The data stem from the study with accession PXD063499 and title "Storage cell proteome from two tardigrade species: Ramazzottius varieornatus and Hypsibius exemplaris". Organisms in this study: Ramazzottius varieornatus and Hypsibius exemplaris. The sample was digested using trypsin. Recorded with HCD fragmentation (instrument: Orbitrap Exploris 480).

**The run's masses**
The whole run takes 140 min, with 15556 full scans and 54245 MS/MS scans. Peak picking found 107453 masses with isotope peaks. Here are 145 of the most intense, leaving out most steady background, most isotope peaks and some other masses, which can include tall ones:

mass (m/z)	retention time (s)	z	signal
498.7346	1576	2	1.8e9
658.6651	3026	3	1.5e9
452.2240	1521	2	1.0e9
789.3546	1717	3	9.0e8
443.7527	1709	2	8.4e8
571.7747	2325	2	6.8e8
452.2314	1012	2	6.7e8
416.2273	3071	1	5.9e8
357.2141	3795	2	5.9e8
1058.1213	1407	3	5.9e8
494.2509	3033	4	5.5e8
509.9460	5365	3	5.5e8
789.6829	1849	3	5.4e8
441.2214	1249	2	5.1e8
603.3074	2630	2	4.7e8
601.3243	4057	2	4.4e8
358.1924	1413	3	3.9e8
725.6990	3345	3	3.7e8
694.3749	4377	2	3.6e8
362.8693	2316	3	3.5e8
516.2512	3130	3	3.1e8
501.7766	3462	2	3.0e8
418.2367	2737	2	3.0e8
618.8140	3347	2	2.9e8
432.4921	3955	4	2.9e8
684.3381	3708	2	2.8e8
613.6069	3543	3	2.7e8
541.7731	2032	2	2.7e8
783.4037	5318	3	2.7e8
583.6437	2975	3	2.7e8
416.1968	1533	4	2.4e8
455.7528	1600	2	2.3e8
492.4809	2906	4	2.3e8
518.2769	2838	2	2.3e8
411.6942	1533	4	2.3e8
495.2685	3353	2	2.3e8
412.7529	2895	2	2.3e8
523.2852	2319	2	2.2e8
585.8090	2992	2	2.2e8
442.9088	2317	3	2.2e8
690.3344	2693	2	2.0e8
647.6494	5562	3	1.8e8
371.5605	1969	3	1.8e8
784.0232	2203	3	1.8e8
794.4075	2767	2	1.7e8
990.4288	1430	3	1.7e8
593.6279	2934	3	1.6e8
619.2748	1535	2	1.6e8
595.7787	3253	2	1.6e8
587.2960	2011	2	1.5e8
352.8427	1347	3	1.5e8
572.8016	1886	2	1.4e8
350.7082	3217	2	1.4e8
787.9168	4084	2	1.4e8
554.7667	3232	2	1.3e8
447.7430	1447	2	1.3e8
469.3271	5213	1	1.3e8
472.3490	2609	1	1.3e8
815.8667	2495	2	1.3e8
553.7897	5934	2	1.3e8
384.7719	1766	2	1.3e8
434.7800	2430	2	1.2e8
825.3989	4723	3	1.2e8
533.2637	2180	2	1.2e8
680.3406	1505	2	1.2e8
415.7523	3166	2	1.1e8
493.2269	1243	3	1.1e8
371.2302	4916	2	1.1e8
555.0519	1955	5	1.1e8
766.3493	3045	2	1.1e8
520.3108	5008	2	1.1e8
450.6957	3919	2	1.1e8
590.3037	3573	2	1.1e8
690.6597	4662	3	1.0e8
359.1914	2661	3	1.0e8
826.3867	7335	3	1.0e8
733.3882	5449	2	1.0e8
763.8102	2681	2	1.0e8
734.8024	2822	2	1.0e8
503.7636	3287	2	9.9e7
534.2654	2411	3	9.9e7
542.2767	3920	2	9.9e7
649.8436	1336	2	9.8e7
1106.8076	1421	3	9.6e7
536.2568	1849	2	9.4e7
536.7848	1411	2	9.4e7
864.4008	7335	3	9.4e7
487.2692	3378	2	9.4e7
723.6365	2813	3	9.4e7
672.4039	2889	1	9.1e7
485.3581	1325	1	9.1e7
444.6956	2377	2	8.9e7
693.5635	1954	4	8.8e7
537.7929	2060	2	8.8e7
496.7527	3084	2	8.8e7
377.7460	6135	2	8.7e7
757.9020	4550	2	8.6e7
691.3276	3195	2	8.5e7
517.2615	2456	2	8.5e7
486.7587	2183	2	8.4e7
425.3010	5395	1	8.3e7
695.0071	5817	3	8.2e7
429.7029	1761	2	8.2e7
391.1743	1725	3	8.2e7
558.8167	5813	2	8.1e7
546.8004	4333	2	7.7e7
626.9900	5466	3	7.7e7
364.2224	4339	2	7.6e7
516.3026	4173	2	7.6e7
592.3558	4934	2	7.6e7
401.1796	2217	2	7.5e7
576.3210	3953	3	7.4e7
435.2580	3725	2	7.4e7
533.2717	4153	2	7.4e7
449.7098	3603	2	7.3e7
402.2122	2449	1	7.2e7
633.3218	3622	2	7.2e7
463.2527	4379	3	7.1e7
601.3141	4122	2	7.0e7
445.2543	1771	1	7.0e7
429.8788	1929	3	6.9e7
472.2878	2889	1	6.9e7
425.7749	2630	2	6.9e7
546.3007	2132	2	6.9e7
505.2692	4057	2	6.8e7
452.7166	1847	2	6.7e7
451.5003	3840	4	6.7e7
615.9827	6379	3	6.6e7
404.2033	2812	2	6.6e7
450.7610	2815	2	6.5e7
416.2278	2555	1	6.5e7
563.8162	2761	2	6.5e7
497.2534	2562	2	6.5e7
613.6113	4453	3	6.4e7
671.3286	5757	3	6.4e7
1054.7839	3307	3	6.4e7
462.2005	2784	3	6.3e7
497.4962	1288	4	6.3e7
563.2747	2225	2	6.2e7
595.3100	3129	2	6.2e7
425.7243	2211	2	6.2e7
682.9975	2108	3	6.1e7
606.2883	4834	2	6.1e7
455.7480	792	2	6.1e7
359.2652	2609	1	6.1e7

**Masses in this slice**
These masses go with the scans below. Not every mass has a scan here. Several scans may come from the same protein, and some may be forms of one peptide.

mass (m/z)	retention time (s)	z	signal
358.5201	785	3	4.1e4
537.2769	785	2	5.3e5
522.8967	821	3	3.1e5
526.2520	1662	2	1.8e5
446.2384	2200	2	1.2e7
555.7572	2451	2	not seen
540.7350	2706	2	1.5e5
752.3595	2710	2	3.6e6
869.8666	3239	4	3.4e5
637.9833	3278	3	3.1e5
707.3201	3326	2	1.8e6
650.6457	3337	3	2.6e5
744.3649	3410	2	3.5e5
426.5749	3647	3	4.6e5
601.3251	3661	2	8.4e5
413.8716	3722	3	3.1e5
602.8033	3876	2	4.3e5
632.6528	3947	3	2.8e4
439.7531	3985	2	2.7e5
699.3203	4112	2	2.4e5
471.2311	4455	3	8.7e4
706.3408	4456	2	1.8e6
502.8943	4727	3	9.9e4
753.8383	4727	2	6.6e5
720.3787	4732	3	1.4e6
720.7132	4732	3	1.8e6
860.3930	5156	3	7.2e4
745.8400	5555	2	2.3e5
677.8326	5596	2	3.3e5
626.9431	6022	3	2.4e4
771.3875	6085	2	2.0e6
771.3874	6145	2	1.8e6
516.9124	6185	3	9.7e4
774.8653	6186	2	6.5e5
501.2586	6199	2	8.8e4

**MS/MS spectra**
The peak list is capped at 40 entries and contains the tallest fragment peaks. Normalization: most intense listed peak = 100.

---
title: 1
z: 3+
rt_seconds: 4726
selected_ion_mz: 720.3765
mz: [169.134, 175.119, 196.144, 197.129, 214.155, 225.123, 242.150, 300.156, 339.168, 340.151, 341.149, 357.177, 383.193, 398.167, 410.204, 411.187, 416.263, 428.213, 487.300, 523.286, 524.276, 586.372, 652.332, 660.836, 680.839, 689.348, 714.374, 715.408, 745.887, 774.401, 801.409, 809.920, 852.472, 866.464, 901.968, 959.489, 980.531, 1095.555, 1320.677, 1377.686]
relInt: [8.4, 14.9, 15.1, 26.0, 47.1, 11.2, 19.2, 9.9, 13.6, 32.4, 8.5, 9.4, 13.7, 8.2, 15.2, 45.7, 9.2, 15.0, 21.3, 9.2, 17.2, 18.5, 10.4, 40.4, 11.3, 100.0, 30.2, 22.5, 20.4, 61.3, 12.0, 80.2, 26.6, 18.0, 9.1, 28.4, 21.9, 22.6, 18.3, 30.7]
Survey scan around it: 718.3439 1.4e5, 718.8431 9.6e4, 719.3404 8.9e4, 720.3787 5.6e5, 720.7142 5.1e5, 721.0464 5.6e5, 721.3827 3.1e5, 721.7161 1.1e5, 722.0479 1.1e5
First choice: QIDALAGLGPQDQHEVAQLR (0.99)
Source protein: Alpha-mannosidase (RvY_13849, A0A1D1VWQ4)
Marked peaks: y12^2+ 689.348; y15^2+ 809.920; y14^2+ 774.401; a2 214.155; b4-17 411.187; y11^2+ 660.836; b3-17 340.151; y12 1377.686; precursor-18^3+ 714.374; y18^2+ 959.489; y7 852.472; y9 1095.555; y6 715.408; y8 980.531; y4 487.300; y13^2+ 745.887; b2 242.150; y5 586.372; y11 1320.677; y16^2+ 866.464; b5-17 524.276; b4-18 410.204; b4 428.213; y1 175.119; b3-18 339.168; y15-17^2+ 801.409; y12-17^2+ 680.839; b2-17 225.123; b7-17 652.332; int. IDA 300.156; b3 357.177; y3 416.263; b5-18 523.286; y17^2+ 901.968; int. GPQD 398.167

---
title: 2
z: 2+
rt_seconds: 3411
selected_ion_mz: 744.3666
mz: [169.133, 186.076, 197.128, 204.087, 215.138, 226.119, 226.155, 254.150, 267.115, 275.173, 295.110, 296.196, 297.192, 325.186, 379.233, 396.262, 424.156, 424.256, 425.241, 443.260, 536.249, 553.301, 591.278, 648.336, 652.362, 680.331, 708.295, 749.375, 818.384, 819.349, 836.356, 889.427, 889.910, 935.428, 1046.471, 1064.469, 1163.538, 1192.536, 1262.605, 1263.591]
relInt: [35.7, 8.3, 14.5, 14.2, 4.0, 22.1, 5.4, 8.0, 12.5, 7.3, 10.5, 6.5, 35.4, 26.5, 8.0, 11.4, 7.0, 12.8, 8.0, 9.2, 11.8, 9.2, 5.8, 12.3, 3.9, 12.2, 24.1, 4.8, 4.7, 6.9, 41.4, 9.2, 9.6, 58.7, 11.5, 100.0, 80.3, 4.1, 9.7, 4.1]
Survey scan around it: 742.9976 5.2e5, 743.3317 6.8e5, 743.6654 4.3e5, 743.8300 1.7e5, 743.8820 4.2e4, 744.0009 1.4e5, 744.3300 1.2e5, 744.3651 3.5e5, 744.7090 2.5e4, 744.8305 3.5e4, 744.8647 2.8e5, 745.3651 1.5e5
First choice: AGPVVEVQGDEMTR (0.90)
Source protein: Isocitrate dehydrogenase [NADP] (RvY_12666-1, A0A1D1VPG5)
Marked peaks: y9 1064.469; y10 1163.538; y8 935.428; y7 836.356; int. PV-28 169.133; a4 297.192; b4 325.186; y6 708.295; b3 226.119; int. PV 197.128; b5 424.256; y12^2+ 680.331; y4 536.249; a5 396.262; y11 1262.605; b6 553.301; int. PVVE 425.241; int. GPV 254.150; int. PVV 296.196; b7 652.362

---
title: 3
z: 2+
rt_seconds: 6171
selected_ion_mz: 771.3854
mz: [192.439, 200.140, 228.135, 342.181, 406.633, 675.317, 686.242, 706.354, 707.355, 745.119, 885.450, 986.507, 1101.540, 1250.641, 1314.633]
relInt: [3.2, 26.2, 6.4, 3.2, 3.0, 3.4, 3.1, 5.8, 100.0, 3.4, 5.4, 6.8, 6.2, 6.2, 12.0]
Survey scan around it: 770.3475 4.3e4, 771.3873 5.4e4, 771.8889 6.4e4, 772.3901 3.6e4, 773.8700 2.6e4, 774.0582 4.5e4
First choice: NIGGVDTPIM(+15.99)SFFK (0.90)
Source protein: Translationally-controlled tumor protein homolog (RvY_02549-1, A0A1D1US52)
Marked peaks: a2 200.140; y12 1314.633; y8 986.507; b2 228.135; b11 1101.540; y12-64 1250.641; y7 885.450; y5 675.317; b4 342.181

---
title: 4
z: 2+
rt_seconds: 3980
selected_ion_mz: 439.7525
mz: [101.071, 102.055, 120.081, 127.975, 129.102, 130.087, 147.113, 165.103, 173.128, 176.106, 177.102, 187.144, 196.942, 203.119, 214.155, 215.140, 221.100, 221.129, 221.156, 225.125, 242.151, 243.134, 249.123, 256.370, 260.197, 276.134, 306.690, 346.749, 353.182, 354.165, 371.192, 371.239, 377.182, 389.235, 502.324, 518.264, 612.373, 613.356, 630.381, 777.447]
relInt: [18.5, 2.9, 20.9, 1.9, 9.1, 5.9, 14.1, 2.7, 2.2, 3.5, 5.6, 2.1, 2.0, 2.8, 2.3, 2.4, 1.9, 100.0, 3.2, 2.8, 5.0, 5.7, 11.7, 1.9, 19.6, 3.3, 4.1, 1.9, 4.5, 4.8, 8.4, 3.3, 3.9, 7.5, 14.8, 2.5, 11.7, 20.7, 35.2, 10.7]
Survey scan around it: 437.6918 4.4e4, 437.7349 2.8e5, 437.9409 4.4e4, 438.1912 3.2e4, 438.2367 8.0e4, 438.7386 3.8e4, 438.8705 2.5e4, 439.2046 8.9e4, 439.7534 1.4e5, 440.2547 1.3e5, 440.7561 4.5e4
First choice: TFQIEIK (0.99)
Source protein: Alpha-mannosidase (RvY_13849, A0A1D1VWQ4)
Marked peaks: a2 221.129; y5 630.381; immonium F 120.081; y5-17 613.356; y2 260.197; immonium Q 101.071; y4 502.324; y1 147.113; b2 249.123; y5-18 612.373; y6 777.447; y1-18 129.102; int. QIE 371.192; y3 389.235; y1-17 130.087; int. IE 243.134; int. QI 242.151; int. QIE-18 353.182; y5-18^2+ 306.690; b3 377.182; int. FQ 276.134; immonium E 102.055; int. IE-18 225.125; int. FQIE 518.264; int. IE-28 215.140; int. QI-28 214.155

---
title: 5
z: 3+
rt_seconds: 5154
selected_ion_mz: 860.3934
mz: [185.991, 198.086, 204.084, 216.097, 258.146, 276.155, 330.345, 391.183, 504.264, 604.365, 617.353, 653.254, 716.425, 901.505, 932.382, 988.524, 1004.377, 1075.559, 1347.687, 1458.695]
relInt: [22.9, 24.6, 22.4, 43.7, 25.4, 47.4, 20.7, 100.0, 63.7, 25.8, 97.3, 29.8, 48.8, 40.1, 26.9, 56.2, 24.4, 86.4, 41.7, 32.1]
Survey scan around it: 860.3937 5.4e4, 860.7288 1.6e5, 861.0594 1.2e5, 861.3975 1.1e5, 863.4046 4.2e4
First choice: TSGPM(+15.99)YFM(+15.99)GVEGGGTSSNAVLLDEK (0.90)
Source protein: N-acetyl-D-glucosamine kinase (RvY_04141-1, A0A1D1V0N0)
Marked peaks: y3 391.183; y5 617.353; y10 1075.559; y4 504.264; y9 988.524; y6 716.425; y2 276.155; int. GGT 216.097; y14 1347.687; y8 901.505; y15-18 1458.695; b6 653.254; y2-18 258.146; int. GGT-18 198.086; b9 1004.377

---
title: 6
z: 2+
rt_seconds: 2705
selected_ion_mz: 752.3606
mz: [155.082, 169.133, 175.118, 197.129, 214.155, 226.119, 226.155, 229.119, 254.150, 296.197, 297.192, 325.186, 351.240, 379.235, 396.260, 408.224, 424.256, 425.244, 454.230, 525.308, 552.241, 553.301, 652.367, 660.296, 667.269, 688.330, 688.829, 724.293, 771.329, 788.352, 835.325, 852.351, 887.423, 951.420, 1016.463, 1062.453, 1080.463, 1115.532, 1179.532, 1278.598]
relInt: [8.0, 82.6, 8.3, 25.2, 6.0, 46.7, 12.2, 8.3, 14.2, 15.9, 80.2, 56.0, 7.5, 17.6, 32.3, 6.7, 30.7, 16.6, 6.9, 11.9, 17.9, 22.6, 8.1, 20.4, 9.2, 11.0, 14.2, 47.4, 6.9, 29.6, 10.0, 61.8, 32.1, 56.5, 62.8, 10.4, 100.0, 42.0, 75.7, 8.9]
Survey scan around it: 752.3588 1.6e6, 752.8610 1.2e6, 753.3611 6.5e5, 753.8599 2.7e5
Compared with scan 2, the neutral mass is about 15.99 Da heavier. The peaks in common include that scan's b3, b4, b5, b6 and b7. Moved by the same mass: scan 2's y4 to 552.241, y6 to 724.293, y7 to 852.351, y8 to 951.420, y9 to 1080.463.
First choice: AGPVVEVQGDEM(+15.99)TR (0.99)
Source protein: Isocitrate dehydrogenase [NADP] (RvY_12666-1, A0A1D1VPG5)
Marked peaks: y9 1080.463; int. PV-28 169.133; a4 297.192; y10 1179.532; y9-64 1016.463; y7 852.351; y8 951.420; b4 325.186; y6 724.293; b3 226.119; y10-64 1115.532; a5 396.260; y8-64 887.423; b5 424.256; y7-64 788.352; int. PV 197.129; b6 553.301; y6-64 660.296; y4 552.241; int. PVV 296.197; int. GPV 254.150; y12^2+ iso1 688.829; y12^2+ 688.330; y9-18 1062.453; y7-17 835.325; y5 667.269; y11 1278.598; int. VE 229.119; y1 175.118; b7 652.367; int. GP 155.082

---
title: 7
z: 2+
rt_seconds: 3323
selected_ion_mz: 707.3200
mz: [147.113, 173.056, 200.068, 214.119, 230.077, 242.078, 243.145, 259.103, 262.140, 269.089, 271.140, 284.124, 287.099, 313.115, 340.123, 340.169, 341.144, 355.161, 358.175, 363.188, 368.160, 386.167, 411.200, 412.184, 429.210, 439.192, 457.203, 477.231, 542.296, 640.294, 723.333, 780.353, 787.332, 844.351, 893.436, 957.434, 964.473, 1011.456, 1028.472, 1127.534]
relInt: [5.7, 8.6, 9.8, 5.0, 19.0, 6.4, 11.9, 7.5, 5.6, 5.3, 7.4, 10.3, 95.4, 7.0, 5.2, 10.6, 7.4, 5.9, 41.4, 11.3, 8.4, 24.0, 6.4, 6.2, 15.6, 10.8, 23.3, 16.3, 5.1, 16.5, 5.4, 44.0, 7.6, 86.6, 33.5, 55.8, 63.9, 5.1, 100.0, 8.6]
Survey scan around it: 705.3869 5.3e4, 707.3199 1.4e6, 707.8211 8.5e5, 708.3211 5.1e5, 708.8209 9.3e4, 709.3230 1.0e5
First choice: DGGGVALGM(+15.99)YNTDK (0.99)
Source protein: Isocitrate dehydrogenase [NADP] (RvY_12666-1, A0A1D1VPG5)
Marked peaks: y9 1028.472; b4 287.099; y7 844.351; y9-64 964.473; y8 957.434; y7-64 780.353; a5 358.175; y8-64 893.436; b5 386.167; b6 457.203; b3 230.077; y5 640.294; y4 477.231; a6 429.210; y3 363.188; b6-18 439.192; b2 173.056; y10 1127.534; b5-18 368.160; y6 787.332; a4 259.103; int. GGGV 271.140; y1 147.113; y2 262.140; y6-64 723.333; b4-18 269.089; int. GGV 214.119

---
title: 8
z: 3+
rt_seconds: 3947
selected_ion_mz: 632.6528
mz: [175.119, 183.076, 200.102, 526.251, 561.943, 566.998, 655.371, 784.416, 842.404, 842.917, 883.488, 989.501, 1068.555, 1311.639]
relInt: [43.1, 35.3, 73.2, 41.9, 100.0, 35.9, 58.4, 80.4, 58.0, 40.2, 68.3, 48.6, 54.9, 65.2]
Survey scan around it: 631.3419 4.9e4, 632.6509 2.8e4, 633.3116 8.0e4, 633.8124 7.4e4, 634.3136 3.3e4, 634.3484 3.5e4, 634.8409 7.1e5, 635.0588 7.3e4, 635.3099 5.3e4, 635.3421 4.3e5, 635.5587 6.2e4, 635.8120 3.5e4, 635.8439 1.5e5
First choice: AQGGASLNEGQVELMVHR (0.90)
Source protein: Alpha-mannosidase (RvY_13849, A0A1D1VWQ4)
Marked peaks: y6 784.416; b2 200.102; y7 883.488; y11 1311.639; y5 655.371; y9 1068.555; y1 175.119; b2-17 183.076

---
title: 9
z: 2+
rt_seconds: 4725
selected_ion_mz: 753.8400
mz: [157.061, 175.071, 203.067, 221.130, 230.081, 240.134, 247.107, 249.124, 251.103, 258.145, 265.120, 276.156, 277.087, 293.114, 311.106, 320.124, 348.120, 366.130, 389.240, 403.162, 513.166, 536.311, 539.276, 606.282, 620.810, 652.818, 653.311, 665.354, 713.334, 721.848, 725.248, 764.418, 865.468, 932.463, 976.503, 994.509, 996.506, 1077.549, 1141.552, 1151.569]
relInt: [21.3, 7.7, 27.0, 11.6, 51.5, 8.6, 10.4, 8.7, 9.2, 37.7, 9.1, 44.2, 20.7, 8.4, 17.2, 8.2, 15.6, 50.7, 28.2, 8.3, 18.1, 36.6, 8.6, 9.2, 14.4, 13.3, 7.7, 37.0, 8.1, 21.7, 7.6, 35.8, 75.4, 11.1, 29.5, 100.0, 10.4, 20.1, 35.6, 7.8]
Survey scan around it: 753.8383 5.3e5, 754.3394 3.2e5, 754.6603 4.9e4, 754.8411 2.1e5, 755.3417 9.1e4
First choice: SDYM(+15.99)ETVEFIEK (0.99)
Source protein: Isocitrate dehydrogenase [NADP] (RvY_12666-1, A0A1D1VPG5)
Marked peaks: y8 994.509; y7 865.468; b3 366.130; y2 276.156; y2-18 258.145; y5 665.354; y4 536.311; y6 764.418; y9 1141.552; y8-18 976.503; y3 389.240; b2 203.067; int. M(+15.99)E 277.087; y9-64 1077.549; b4 513.166; int. YM(+15.99) 311.106; b3-18 348.120; y10-64^2+ 620.810; y10^2+ 652.818; a2 175.071; b6-18 725.248

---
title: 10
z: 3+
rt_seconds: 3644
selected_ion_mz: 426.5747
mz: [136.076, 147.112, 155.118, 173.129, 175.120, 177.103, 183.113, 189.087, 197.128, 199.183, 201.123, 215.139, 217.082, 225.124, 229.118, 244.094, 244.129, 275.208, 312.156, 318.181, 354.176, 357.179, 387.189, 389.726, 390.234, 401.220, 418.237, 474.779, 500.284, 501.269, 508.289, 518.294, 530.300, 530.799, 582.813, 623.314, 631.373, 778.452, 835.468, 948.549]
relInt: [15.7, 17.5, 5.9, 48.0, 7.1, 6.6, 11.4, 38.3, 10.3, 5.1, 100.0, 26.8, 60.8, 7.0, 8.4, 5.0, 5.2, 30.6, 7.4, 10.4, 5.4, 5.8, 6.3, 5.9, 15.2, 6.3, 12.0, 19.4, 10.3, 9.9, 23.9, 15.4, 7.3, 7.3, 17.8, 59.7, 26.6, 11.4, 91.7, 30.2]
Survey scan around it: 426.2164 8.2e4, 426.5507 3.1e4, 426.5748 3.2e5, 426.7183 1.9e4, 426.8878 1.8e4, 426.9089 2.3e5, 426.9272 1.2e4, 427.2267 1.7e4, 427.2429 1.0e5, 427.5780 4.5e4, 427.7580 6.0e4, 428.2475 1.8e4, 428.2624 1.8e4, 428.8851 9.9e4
First choice: LSEIGFLQDKK (0.99)
Source protein: Translationally-controlled tumor protein homolog (RvY_02549-1, A0A1D1US52)
Marked peaks: b2 201.123; y7 835.468; int. SE 217.082; a2 173.129; int. SE-28 189.087; y2 275.208; y8 948.549; y5 631.373; y8^2+ 474.779; y10^2+ 582.813; y1 147.112; y4 518.294; y3 390.234; y7^2+ 418.237; y6 778.452; b2-18 183.113; int. IGF 318.181; y4-18 500.284; y4-17 501.269; b3-18 312.156; y9-18^2+ iso1 530.799; y9-18^2+ 530.300; int. SEIG 387.189; y6^2+ 389.726; int. LQD 357.179; int. DK 244.129; int. QD 244.094

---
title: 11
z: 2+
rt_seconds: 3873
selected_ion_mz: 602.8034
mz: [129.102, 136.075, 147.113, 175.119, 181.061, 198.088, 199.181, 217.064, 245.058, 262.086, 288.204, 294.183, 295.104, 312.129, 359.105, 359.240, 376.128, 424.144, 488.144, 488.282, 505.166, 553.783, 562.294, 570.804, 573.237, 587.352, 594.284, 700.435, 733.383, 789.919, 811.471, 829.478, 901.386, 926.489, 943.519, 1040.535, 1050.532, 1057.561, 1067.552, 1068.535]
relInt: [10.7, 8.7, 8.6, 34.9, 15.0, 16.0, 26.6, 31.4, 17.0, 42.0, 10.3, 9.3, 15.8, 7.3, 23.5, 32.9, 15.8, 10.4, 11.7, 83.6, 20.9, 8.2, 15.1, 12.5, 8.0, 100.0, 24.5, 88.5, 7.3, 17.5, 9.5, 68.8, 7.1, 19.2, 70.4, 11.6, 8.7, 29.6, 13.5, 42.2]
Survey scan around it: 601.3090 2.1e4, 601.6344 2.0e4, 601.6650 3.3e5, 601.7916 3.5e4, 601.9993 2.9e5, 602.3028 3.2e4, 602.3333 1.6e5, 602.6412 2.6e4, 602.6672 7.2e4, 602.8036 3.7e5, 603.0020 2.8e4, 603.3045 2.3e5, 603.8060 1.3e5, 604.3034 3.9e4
First choice: M(+15.99)NNELVEALR (0.99)
Source protein: N-acetyl-D-glucosamine kinase (RvY_04141-1, A0A1D1V0N0)
Marked peaks: y5 587.352; y6 700.435; y4 488.282; y8 943.519; y7 829.478; b2 262.086; y1 175.119; y3 359.240; y9 1057.561; precursor-17^2+ 594.284; b3-17 359.105; b4 505.166; y8-17 926.489; b2-17 245.058; b2-64 198.088; b3 376.128; precursor-64^2+ 570.804; b4-17 488.144; y9-17 1040.535; y2 288.204; y7-18 811.471; y5^2+ 294.183; b3-64 312.129

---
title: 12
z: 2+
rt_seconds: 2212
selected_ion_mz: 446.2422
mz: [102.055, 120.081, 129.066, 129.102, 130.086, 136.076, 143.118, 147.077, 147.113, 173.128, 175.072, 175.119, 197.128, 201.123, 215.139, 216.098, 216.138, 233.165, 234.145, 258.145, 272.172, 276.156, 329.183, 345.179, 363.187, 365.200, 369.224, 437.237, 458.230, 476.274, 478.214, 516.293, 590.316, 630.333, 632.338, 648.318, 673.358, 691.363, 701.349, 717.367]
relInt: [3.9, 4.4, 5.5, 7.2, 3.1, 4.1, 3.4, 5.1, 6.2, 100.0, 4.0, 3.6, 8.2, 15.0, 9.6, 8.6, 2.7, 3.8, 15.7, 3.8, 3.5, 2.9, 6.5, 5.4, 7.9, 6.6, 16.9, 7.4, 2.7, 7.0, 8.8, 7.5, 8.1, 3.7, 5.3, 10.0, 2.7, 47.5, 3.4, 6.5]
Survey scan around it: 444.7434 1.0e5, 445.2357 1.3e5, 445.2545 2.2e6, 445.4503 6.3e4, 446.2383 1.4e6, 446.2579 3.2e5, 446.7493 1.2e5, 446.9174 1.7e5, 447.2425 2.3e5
First choice: SLTNLESK (0.98)
Source protein: Alpha-mannosidase (RvY_13849, A0A1D1VWQ4)
Marked peaks: a2 173.128; y6 691.363; y2 234.145; b2 201.123; int. LT 215.139; int. TN 216.098; int. LT-18 197.128; y5 590.316; y3 363.187; precursor-18^2+ 437.237; y1-18 129.102; y4 476.274; int. LTN 329.183; y1 147.113; y3-18 345.179; immonium E 102.055; y1-17 130.086; y6-18 673.358

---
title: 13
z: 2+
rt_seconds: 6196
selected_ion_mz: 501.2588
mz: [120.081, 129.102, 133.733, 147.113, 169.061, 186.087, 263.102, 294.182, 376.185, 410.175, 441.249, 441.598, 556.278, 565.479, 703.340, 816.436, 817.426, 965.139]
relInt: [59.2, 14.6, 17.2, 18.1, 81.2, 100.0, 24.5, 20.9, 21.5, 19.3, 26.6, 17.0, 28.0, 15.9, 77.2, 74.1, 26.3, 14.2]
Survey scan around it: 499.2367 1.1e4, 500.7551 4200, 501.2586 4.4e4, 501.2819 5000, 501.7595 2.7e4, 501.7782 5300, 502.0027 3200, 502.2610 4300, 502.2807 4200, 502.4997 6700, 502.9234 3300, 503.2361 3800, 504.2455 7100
First choice: GQIFDFFK (0.99)
Source protein: N-acetyl-D-glucosamine kinase (RvY_04141-1, A0A1D1V0N0)
Marked peaks: b2 186.087; b2-17 169.061; y5 703.340; y6 816.436; immonium F 120.081; y4 556.278; y3 441.249; int. FD 263.102; int. IFD 376.185; y2 294.182; int. FDF 410.175; y1 147.113; y1-18 129.102

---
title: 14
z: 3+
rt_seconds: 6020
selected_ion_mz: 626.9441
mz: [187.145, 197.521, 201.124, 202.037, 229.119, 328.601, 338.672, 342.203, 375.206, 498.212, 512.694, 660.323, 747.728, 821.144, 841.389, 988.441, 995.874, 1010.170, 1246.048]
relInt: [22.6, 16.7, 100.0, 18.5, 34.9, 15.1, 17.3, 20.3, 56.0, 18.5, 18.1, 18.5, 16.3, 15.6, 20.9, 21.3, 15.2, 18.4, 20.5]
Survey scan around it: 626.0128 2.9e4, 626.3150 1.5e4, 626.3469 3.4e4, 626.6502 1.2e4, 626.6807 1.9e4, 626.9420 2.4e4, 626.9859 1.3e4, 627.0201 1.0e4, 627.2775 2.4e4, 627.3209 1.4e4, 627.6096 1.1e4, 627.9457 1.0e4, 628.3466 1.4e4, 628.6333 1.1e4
First choice: DLLTGDEM(+15.99)FTDSYPMK (0.85) / other (0.15)
Source protein: Translationally-controlled tumor protein homolog (RvY_02549-1, A0A1D1US52)
Marked peaks: a2 201.124; y3 375.206; b2 229.119; y8 988.441; y7 841.389; b3 342.203

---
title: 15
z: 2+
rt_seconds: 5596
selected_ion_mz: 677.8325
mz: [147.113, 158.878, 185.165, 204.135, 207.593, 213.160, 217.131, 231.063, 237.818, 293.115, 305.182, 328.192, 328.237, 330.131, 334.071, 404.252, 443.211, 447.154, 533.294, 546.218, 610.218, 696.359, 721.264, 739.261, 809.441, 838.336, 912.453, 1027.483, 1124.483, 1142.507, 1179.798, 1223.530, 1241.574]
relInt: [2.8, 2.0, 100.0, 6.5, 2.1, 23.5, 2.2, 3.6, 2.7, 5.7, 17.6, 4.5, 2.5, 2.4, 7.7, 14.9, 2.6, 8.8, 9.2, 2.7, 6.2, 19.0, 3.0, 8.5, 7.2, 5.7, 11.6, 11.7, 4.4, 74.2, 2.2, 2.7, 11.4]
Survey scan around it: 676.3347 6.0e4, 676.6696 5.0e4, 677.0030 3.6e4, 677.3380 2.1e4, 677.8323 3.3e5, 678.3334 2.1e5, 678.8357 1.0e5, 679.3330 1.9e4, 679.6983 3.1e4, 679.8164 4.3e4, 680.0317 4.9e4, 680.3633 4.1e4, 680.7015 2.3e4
First choice: LVDDCIYEVTGK (0.99)
Source protein: Translationally-controlled tumor protein homolog (RvY_02549-1, A0A1D1US52)
Marked peaks: a2 185.165; y10 1142.507; b2 213.160; y6 696.359; y3 305.182; y4 404.252; y9 1027.483; y8 912.453; y11 1241.574; y5 533.294; int. DDCI 447.154; int. DDC 334.071; y7 809.441; y2 204.135; int. YE 293.115; b3 328.192; y10-18 1124.483; int. DD 231.063; y1 147.113; b5 546.218; b4 443.211; int. VDD 330.131

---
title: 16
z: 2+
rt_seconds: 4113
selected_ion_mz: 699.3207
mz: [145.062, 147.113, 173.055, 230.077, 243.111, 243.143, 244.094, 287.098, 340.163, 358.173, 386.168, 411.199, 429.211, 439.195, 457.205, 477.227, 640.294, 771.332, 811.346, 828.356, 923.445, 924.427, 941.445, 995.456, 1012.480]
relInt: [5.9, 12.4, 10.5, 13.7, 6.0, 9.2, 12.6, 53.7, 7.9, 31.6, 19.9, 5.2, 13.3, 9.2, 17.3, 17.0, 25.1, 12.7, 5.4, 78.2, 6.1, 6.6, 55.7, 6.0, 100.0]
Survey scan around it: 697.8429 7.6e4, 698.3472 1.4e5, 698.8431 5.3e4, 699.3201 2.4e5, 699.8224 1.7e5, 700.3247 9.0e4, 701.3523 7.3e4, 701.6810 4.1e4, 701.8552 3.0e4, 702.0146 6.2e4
Against scan 7, this peptide measures about 16.00 Da lighter. Recurring here: that scan's b2, b3, b4, b5, b6, y1, y4 and y5. Moved by the same mass: scan 7's y6 to 771.332, y7 to 828.356, y8 to 941.445, y9 to 1012.480.
First choice: DGGGVALGMYNTDK (0.99)
Source protein: Isocitrate dehydrogenase [NADP] (RvY_12666-1, A0A1D1VPG5)
Marked peaks: y9 1012.480; y7 828.356; y8 941.445; b4 287.098; a5 358.173; y5 640.294; b5 386.168; b6 457.205; y4 477.227; b3 230.077; a6 429.211; y6 771.332; y1 147.113; b2 173.055; b6-18 439.195; y9-17 995.456; a2 145.062

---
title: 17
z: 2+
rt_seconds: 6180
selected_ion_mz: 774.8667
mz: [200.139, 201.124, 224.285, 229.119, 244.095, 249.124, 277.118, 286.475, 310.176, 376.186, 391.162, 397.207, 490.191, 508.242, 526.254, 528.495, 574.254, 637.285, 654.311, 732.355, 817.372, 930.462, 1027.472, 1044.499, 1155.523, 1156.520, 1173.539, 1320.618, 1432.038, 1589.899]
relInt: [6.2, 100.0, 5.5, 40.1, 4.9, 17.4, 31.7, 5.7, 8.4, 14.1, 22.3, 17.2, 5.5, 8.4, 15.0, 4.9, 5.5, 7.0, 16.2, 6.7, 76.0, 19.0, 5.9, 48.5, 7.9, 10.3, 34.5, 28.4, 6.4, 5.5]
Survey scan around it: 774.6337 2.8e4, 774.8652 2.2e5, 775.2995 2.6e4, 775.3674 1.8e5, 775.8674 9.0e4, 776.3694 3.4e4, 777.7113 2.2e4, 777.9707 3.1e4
First choice: DIFENIYQESYK (0.99)
Source protein: Isocitrate dehydrogenase [NADP] (RvY_12666-1, A0A1D1VPG5)
Marked peaks: a2 201.124; y6 817.372; y8 1044.499; b2 229.119; y9 1173.539; int. FE 277.118; y10 1320.618; int. FEN 391.162; y7 930.462; int. FE-28 249.124; y3 397.207; y5 654.311; y4 526.254; b3 376.186; y9-17 1156.520; y4-18 508.242; y2 310.176; y9-18 1155.523; y5-17 637.285; b6 732.355; y8-17 1027.472; int. EN 244.095

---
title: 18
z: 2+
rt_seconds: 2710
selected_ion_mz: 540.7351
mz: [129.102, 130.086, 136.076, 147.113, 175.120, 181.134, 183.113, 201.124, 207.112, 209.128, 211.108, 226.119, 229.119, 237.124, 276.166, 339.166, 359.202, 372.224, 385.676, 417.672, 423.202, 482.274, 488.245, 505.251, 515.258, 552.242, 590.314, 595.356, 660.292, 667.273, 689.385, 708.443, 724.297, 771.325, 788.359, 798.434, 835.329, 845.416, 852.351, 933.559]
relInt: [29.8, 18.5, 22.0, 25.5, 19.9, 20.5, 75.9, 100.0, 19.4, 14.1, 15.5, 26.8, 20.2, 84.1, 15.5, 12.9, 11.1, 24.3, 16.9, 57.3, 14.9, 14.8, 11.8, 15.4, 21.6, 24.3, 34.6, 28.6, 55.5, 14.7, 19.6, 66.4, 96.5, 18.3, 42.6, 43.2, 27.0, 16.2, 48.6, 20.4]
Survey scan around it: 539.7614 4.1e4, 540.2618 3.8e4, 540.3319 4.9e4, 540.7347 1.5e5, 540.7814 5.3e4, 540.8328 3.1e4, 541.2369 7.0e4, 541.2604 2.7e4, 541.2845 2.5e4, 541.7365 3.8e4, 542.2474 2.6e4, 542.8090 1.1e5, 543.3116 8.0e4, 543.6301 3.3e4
Against scan 6, the neutral mass is about 423.25 Da lighter. Shared peaks include that scan's y1, y4, y5, y6 and y7. Moved by the same mass: scan 6's b7 to 229.119 (b2 here).
First choice: EVQGDEM(+15.99)TR (0.99)
Source protein: Isocitrate dehydrogenase [NADP] (RvY_12666-1, A0A1D1VPG5)
Marked peaks: a2 201.124; y6 724.297; y7-18^2+ 417.672; y6-64 660.292; y7 852.351; y7-64 788.359; y7-17 835.329; y4 552.242; b2 229.119; y1 175.120; b2-18 211.108; y2 276.166; y3 423.202; y5 667.273; b3-18 339.166; y4-64 488.245; y3-64 359.202

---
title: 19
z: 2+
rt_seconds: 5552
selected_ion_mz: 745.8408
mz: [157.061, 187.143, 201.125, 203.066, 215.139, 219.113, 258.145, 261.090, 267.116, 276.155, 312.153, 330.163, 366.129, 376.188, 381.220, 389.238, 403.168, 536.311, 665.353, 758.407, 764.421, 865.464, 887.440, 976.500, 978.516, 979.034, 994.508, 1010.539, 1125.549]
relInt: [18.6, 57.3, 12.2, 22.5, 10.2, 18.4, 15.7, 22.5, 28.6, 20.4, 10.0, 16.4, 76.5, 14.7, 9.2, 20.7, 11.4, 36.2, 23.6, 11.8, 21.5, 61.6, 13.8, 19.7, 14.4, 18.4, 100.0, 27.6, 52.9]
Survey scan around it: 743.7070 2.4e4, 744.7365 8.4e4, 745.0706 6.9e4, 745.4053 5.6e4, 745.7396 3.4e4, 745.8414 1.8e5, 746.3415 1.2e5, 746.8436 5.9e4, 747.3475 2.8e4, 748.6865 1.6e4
Compared with scan 9, this peptide measures about 16.00 Da lighter. Shared peaks include that scan's b3, y2, y3, y4, y5, y6, y7 and y8. Moved by the same mass: that scan's y9 to 1125.549.
First choice: SDYMETVEFIEK (0.99)
Source protein: Isocitrate dehydrogenase [NADP] (RvY_12666-1, A0A1D1VPG5)
Marked peaks: y8 994.508; b3 366.129; y7 865.464; y9 1125.549; y4 536.311; y5 665.353; b2 203.066; int. ME 261.090; y6 764.421; y3 389.238; y2 276.155; y8-18 976.500; int. ETV 330.163; y2-18 258.145; int. VEF 376.188; int. TV 201.125; int. ETV-18 312.153

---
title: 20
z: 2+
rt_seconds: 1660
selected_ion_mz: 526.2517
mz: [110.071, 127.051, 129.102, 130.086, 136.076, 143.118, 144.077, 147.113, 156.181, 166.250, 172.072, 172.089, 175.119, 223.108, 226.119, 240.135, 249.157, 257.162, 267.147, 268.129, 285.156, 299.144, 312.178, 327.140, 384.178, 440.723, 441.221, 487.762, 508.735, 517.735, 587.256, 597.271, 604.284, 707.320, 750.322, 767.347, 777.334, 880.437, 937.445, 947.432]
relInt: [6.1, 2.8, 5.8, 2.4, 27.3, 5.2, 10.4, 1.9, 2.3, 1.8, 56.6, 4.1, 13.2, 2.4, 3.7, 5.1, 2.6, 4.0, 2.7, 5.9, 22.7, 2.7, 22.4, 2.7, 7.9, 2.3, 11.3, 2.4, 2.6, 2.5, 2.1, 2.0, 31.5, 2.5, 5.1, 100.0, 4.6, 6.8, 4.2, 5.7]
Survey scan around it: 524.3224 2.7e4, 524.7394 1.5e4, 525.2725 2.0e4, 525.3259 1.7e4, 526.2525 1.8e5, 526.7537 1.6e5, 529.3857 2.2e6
First choice: NGIYYEHR (0.99)
Source protein: Isocitrate dehydrogenase [NADP] (RvY_12666-1, A0A1D1VPG5)
Marked peaks: y5 767.347; b2 172.072; y4 604.284; immonium Y 136.076; b3 285.156; y2 312.178; y1 175.119; y3 441.221; a2 144.077; y5^2+ 384.178; y6 880.437; immonium H 110.071; b3-17 268.129; y5-17 750.322; y7 937.445; a3 257.162; b3-18 267.147; precursor-17^2+ 517.735; y6^2+ 440.723; y4-17 587.256

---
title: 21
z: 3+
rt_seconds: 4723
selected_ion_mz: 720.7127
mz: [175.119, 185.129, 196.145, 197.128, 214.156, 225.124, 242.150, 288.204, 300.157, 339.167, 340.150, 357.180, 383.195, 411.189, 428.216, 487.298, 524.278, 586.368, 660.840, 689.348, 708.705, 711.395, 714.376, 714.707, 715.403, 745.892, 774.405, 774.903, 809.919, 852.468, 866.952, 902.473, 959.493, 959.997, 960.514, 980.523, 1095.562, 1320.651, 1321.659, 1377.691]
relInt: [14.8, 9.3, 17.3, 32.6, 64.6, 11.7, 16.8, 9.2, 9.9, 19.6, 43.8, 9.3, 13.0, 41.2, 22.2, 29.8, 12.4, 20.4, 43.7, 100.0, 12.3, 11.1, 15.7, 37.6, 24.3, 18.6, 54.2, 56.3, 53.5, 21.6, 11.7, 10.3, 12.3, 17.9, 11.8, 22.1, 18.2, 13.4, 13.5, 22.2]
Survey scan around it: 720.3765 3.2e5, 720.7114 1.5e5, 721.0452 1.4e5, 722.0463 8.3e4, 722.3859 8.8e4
First choice: QIDALAGLGPQDQHEVAQLR selected as M+1 (0.99)
Source protein: Alpha-mannosidase (RvY_13849, A0A1D1VWQ4)
Marked peaks: y12^2+ 689.348; a2 214.156; y14^2+ iso1 774.903; y14^2+ 774.405; y15^2+ 809.919; b3-17 340.150; y11^2+ 660.840; b4-17 411.189; precursor-17^3+ 714.707; y4 487.298; y6 715.403; y12 1377.691; b4 428.216; y8 980.523; y7 852.468; y5 586.368; b3-18 339.167; y13^2+ 745.892; y9 1095.562; y18^2+ iso1 959.997; b2 242.150; precursor-18^3+ 714.376; y1 175.119; y11 iso1 1321.659; y11 1320.651; b5-17 524.278; y18^2+ 959.493; b2-17 225.124; int. IDA 300.157; b3 357.180; int. AL 185.129; y2 288.204

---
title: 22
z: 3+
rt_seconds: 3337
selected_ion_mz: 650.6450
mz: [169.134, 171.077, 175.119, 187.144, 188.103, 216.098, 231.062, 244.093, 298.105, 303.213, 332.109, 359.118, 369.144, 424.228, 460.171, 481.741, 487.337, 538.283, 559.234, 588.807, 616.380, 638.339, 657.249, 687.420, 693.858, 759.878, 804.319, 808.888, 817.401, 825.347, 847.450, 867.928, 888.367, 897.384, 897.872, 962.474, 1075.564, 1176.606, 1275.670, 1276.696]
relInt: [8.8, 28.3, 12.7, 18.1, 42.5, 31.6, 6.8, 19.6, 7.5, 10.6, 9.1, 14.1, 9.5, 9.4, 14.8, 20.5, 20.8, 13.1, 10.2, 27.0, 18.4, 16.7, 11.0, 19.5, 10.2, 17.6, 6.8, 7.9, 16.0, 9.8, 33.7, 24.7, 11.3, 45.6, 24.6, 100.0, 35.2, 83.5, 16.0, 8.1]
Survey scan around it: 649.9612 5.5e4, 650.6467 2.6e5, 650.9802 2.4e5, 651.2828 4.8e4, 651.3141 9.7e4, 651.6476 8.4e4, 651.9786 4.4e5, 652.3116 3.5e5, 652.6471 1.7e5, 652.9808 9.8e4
First choice: NTTDDQVTIDC(+57.02)AEAIKR (0.99)
Source protein: Isocitrate dehydrogenase [NADP] (RvY_12666-1, A0A1D1VPG5)
Marked peaks: y8 962.474; y10 1176.606; a2 188.103; y9 1075.564; y7 847.450; b2 216.098; y10^2+ 588.807; y15^2+ 867.928; y4 487.337; y8^2+ 481.741; int. DQ 244.093; y6 687.420; y5 616.380; y13^2+ 759.878; y11^2+ 638.339; y14^2+ 817.401; y11 1275.670; int. TDDQ 460.171; int. DDQ 359.118; y9^2+ 538.283; y1 175.119; b6-18 657.249; y2 303.213; y12-17^2+ 693.858; y7^2+ 424.228; int. TDD 332.109; y14-17^2+ 808.888; int. DD 231.062

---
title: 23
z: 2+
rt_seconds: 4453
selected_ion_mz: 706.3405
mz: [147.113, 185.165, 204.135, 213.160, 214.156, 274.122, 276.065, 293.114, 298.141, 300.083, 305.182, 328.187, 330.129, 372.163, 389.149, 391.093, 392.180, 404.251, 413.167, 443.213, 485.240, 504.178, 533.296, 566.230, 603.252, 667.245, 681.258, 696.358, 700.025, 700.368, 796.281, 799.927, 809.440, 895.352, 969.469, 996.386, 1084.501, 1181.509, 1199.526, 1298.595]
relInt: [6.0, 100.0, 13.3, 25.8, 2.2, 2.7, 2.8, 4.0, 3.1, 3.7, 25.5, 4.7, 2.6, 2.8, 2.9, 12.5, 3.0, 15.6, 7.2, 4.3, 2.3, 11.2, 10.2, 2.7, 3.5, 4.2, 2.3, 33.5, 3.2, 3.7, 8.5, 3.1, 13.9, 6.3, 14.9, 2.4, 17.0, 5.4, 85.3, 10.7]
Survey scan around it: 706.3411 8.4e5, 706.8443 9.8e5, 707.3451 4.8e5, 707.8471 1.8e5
Relative to scan 15, this peptide measures about 57.02 Da heavier. Recurring here: scan 15's b4, y1, y2, y3, y4, y5, y6 and y7. Moved by the same mass: scan 15's y8 to 969.469, y9 to 1084.501, y10 to 1199.526, y11 to 1298.595.
First choice: LVDDC(+57.02)IYEVTGK (0.99)
Source protein: Translationally-controlled tumor protein homolog (RvY_02549-1, A0A1D1US52)
Marked peaks: a2 185.165; y10 1199.526; y6 696.358; b2 213.160; y3 305.182; y9 1084.501; y4 404.251; y8 969.469; y7 809.440; y2 204.135; int. DDC(+57.02) 391.093; int. DDC(+57.02)I 504.178; y11 1298.595; y5 533.296; y1 147.113; y10-18 1181.509; b3 328.187; b4 443.213; int. YE 293.114; int. YEV 392.180; int. DC(+57.02)I 389.149; int. DC(+57.02) 276.065; int. C(+57.02)IYE 566.230; int. C(+57.02)I 274.122; int. VDD 330.129; y8^2+ 485.240

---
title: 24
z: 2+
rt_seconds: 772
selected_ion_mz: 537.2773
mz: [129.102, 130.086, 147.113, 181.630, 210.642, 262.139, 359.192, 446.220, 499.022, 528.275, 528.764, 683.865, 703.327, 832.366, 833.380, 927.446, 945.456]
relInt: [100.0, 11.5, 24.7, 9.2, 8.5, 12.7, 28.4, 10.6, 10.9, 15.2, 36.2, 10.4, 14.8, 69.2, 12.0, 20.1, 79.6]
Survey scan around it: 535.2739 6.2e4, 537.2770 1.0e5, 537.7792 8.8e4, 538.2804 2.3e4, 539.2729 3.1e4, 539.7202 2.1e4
First choice: KLEEQSPDK (0.99)
Source protein: Translationally-controlled tumor protein homolog (RvY_02549-1, A0A1D1US52)
Marked peaks: y1-18 129.102; y8 945.456; y7 832.366; precursor-17^2+ 528.764; y3 359.192; y1 147.113; b8 927.446; precursor-18^2+ 528.275; y6 703.327; y2 262.139; y1-17 130.086; y4 446.220

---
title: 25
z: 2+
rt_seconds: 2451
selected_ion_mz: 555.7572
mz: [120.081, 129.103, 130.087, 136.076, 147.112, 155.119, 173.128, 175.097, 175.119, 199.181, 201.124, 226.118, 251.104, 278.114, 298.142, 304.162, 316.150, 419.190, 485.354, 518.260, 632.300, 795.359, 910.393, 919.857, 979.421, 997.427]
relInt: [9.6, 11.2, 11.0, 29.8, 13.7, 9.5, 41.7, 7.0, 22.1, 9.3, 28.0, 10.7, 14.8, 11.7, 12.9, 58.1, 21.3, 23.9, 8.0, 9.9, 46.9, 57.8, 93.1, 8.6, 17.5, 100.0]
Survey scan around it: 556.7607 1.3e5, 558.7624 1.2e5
First choice: LSDYNVDER (0.99)
Source protein: Alpha-mannosidase (RvY_13849, A0A1D1VWQ4)
Marked peaks: y8 997.427; y7 910.393; y2 304.162; y6 795.359; y5 632.300; a2 173.128; immonium Y 136.076; b2 201.124; y3 419.190; y1 175.119; b3 316.150; y8-18 979.421; b3-18 298.142; int. YN 278.114; y4 518.260

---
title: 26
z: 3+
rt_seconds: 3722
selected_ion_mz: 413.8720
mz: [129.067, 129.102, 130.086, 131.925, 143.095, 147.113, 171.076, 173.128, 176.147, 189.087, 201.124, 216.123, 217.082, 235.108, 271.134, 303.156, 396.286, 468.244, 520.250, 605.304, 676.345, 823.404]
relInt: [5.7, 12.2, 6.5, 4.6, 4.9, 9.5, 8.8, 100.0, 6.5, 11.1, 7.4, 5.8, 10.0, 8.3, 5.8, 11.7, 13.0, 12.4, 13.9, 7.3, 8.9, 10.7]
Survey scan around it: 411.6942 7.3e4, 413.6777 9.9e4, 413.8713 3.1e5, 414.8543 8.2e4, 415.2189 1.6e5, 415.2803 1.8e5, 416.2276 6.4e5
First choice: SITDFAHSSFK (0.99)
Source protein: Isocitrate dehydrogenase [NADP] (RvY_12666-1, A0A1D1VPG5)
Marked peaks: a2 173.128; y9^2+ 520.250; y4 468.244; y1-18 129.102; y5^2+ 303.156; int. TD-28 189.087; y7 823.404; int. TD 217.082; y1 147.113; y6 676.345; int. SF 235.108; b2 201.124; y5 605.304; y1-17 130.086

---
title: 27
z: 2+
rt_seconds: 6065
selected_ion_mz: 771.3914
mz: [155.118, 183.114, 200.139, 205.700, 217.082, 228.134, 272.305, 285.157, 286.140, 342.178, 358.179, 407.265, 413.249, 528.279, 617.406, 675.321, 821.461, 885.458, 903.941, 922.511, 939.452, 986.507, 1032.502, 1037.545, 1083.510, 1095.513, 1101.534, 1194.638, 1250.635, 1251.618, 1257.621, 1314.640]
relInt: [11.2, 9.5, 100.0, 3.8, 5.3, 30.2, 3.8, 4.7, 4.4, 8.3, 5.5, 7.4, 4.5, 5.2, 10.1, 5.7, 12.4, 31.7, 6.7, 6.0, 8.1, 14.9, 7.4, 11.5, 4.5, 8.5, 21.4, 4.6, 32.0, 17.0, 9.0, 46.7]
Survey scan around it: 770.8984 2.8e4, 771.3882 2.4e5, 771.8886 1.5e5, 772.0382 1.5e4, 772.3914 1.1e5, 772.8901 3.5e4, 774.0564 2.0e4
The same precursor as scan 3, but 2 min earlier. The peaks in common include that scan's b2, b4, b11, y5, y7, y8 and y12.
First choice: NIGGVDTPIM(+15.99)SFFK (0.90)
Source protein: Translationally-controlled tumor protein homolog (RvY_02549-1, A0A1D1US52)
Marked peaks: a2 200.139; y12 1314.640; y7 885.458; b2 228.134; b11 1101.534; y8 986.507; y7-64 821.461; y11 1257.621; b4 342.178; y8-64 922.511; y5 675.321; int. PIM(+15.99) 358.179; int. DT 217.082; y4 528.279; b3 285.157; b11-18 1083.510

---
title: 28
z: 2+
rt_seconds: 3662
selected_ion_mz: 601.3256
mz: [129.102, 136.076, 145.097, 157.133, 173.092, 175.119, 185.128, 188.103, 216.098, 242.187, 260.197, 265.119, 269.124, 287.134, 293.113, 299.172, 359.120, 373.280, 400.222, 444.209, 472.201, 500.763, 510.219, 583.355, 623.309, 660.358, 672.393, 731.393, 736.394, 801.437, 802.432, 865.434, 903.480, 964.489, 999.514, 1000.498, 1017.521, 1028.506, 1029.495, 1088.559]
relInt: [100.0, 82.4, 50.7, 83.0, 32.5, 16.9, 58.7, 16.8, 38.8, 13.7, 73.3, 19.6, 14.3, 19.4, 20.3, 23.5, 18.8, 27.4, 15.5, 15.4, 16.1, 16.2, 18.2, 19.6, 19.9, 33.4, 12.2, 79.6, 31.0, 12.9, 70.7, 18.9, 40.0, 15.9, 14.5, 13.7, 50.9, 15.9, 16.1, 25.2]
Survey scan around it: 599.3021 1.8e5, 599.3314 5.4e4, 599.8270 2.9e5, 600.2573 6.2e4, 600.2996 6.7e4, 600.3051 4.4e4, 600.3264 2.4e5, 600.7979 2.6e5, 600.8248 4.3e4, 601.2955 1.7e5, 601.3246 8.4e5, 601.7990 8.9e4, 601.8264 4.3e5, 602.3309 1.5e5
First choice: LANTAAGDDIKI (0.99)
Source protein: N-acetyl-D-glucosamine kinase (RvY_04141-1, A0A1D1V0N0)
Marked peaks: a2 157.133; y7 731.393; y2 260.197; y8 802.432; b2 185.128; y10 1017.521; int. TA-28 145.097; y9 903.480; int. NT 216.098; y6 660.358; int. TA 173.092; y3 373.280; y11 1088.559; b3 299.172; int. ANT 287.134; int. AGDD 359.120; int. NT-28 188.103; b4 400.222; y10-18 999.514; int. ANT-18 269.124; y2-18 242.187; y10-17 1000.498

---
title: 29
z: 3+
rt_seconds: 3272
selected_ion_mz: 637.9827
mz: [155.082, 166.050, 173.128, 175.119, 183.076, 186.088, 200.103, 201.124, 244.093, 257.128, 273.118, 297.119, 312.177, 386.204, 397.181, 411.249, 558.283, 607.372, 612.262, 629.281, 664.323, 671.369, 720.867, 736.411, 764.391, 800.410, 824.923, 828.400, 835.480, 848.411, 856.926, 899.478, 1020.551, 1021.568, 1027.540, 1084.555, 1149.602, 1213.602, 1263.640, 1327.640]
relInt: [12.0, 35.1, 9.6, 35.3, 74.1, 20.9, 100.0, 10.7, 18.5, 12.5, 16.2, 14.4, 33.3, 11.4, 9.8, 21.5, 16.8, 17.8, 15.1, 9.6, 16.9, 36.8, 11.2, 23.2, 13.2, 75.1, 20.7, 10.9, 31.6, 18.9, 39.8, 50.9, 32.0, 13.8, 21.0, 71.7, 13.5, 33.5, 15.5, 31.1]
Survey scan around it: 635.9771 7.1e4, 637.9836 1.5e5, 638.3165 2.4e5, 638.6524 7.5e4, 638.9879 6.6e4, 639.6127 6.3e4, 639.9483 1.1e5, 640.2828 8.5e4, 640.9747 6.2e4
Relative to scan 8, the neutral mass is about 15.99 Da heavier. Recurring here: that scan's b2 and y1. Shifted by that mass: scan 8's y5 to 671.369, y6 to 800.410, y7 to 899.478, y9 to 1084.555, y11 to 1327.640.
First choice: AQGGASLNEGQVELM(+15.99)VHR (0.99)
Source protein: Alpha-mannosidase (RvY_13849, A0A1D1VWQ4)
Marked peaks: b2 200.103; y6 800.410; b2-17 183.076; y9 1084.555; y7 899.478; y16^2+ 856.926; y5 671.369; y1 175.119; y10 1213.602; y2 312.177; y7-64 835.480; y11 1327.640; y6-64 736.411; y3 411.249; y8 1027.540; int. QG 186.088; y16-64^2+ 824.923; y16-17^2+ 848.411; int. NE 244.093; y5-64 607.372; y11^2+ 664.323; y4 558.283; int. GGAS 273.118; y11-64 1263.640; b4-17 297.119; y10-64 1149.602; y13^2+ 764.391; b3 257.128; int. ASLN 386.204; y12^2+ 720.867; b9 828.400; int. SL 201.124; int. SL-28 173.128

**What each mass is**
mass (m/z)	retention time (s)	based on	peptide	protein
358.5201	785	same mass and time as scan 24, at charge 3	KLEEQSPDK	Translationally-controlled tumor protein homolog (A0A1D1US52)
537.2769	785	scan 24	KLEEQSPDK	Translationally-controlled tumor protein homolog (A0A1D1US52)
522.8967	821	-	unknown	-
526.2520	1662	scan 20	NGIYYEHR	Isocitrate dehydrogenase [NADP] (A0A1D1VPG5)
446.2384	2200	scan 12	SLTNLESK	Alpha-mannosidase (A0A1D1VWQ4)
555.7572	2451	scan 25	LSDYNVDER	Alpha-mannosidase (A0A1D1VWQ4)
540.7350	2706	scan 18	EVQGDEM(+15.99)TR	Isocitrate dehydrogenase [NADP] (A0A1D1VPG5)
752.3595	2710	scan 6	AGPVVEVQGDEM(+15.99)TR	Isocitrate dehydrogenase [NADP] (A0A1D1VPG5)
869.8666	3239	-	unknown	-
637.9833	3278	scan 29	AQGGASLNEGQVELM(+15.99)VHR	Alpha-mannosidase (A0A1D1VWQ4)
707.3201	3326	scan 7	DGGGVALGM(+15.99)YNTDK	Isocitrate dehydrogenase [NADP] (A0A1D1VPG5)
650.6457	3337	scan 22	NTTDDQVTIDC(+57.02)AEAIKR	Isocitrate dehydrogenase [NADP] (A0A1D1VPG5)
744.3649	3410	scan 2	AGPVVEVQGDEMTR	Isocitrate dehydrogenase [NADP] (A0A1D1VPG5)
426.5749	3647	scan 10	LSEIGFLQDKK	Translationally-controlled tumor protein homolog (A0A1D1US52)
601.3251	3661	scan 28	LANTAAGDDIKI	N-acetyl-D-glucosamine kinase (A0A1D1V0N0)
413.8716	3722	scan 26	SITDFAHSSFK	Isocitrate dehydrogenase [NADP] (A0A1D1VPG5)
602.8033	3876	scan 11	M(+15.99)NNELVEALR	N-acetyl-D-glucosamine kinase (A0A1D1V0N0)
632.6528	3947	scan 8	AQGGASLNEGQVELMVHR	Alpha-mannosidase (A0A1D1VWQ4)
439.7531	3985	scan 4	TFQIEIK	Alpha-mannosidase (A0A1D1VWQ4)
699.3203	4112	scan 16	DGGGVALGMYNTDK	Isocitrate dehydrogenase [NADP] (A0A1D1VPG5)
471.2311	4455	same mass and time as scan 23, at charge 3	LVDDC(+57.02)IYEVTGK	Translationally-controlled tumor protein homolog (A0A1D1US52)
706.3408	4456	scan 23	LVDDC(+57.02)IYEVTGK	Translationally-controlled tumor protein homolog (A0A1D1US52)
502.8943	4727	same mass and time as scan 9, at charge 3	SDYM(+15.99)ETVEFIEK	Isocitrate dehydrogenase [NADP] (A0A1D1VPG5)
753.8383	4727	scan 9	SDYM(+15.99)ETVEFIEK	Isocitrate dehydrogenase [NADP] (A0A1D1VPG5)
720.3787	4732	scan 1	QIDALAGLGPQDQHEVAQLR	Alpha-mannosidase (A0A1D1VWQ4)
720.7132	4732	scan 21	QIDALAGLGPQDQHEVAQLR selected as M+1	Alpha-mannosidase (A0A1D1VWQ4)
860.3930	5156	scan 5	TSGPM(+15.99)YFM(+15.99)GVEGGGTSSNAVLLDEK	N-acetyl-D-glucosamine kinase (A0A1D1V0N0)
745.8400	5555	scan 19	SDYMETVEFIEK	Isocitrate dehydrogenase [NADP] (A0A1D1VPG5)
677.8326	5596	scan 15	LVDDCIYEVTGK	Translationally-controlled tumor protein homolog (A0A1D1US52)
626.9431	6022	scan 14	DLLTGDEM(+15.99)FTDSYPMK	Translationally-controlled tumor protein homolog (A0A1D1US52)
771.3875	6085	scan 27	NIGGVDTPIM(+15.99)SFFK	Translationally-controlled tumor protein homolog (A0A1D1US52)
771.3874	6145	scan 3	NIGGVDTPIM(+15.99)SFFK	Translationally-controlled tumor protein homolog (A0A1D1US52)
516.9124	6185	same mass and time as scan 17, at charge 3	DIFENIYQESYK	Isocitrate dehydrogenase [NADP] (A0A1D1VPG5)
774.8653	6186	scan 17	DIFENIYQESYK	Isocitrate dehydrogenase [NADP] (A0A1D1VPG5)
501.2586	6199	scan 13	GQIFDFFK	N-acetyl-D-glucosamine kinase (A0A1D1V0N0)

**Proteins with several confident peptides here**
- Scans 1, 4, 8, 12, 21, 25 and 29: 5 peptides of Alpha-mannosidase (RvY_13849, A0A1D1VWQ4). These scans cover residues 74-82, 204-223, 425-432, 604-621 and 806-812 of its 813 residues.
- Scans 2, 6, 7, 9, 16, 17, 18, 19, 20, 22 and 26: 8 peptides of Isocitrate dehydrogenase [NADP] (RvY_12666-1, A0A1D1VPG5). These scans cover residues 55-68, 98-114, 224-248, 275-286, 292-299 and 440-451 of its 462 residues.
- Scans 3, 10, 14, 15, 23, 24 and 27: 5 peptides of Translationally-controlled tumor protein homolog (RvY_02549-1, A0A1D1US52). These scans cover residues 6-33, 74-84, 100-108 and 152-165 of its 173 residues.
- Scans 5, 11, 13 and 28: 4 peptides of N-acetyl-D-glucosamine kinase (RvY_04141-1, A0A1D1V0N0). These scans cover residues 8-32, 92-101, 196-203 and 366-377 of its 377 residues.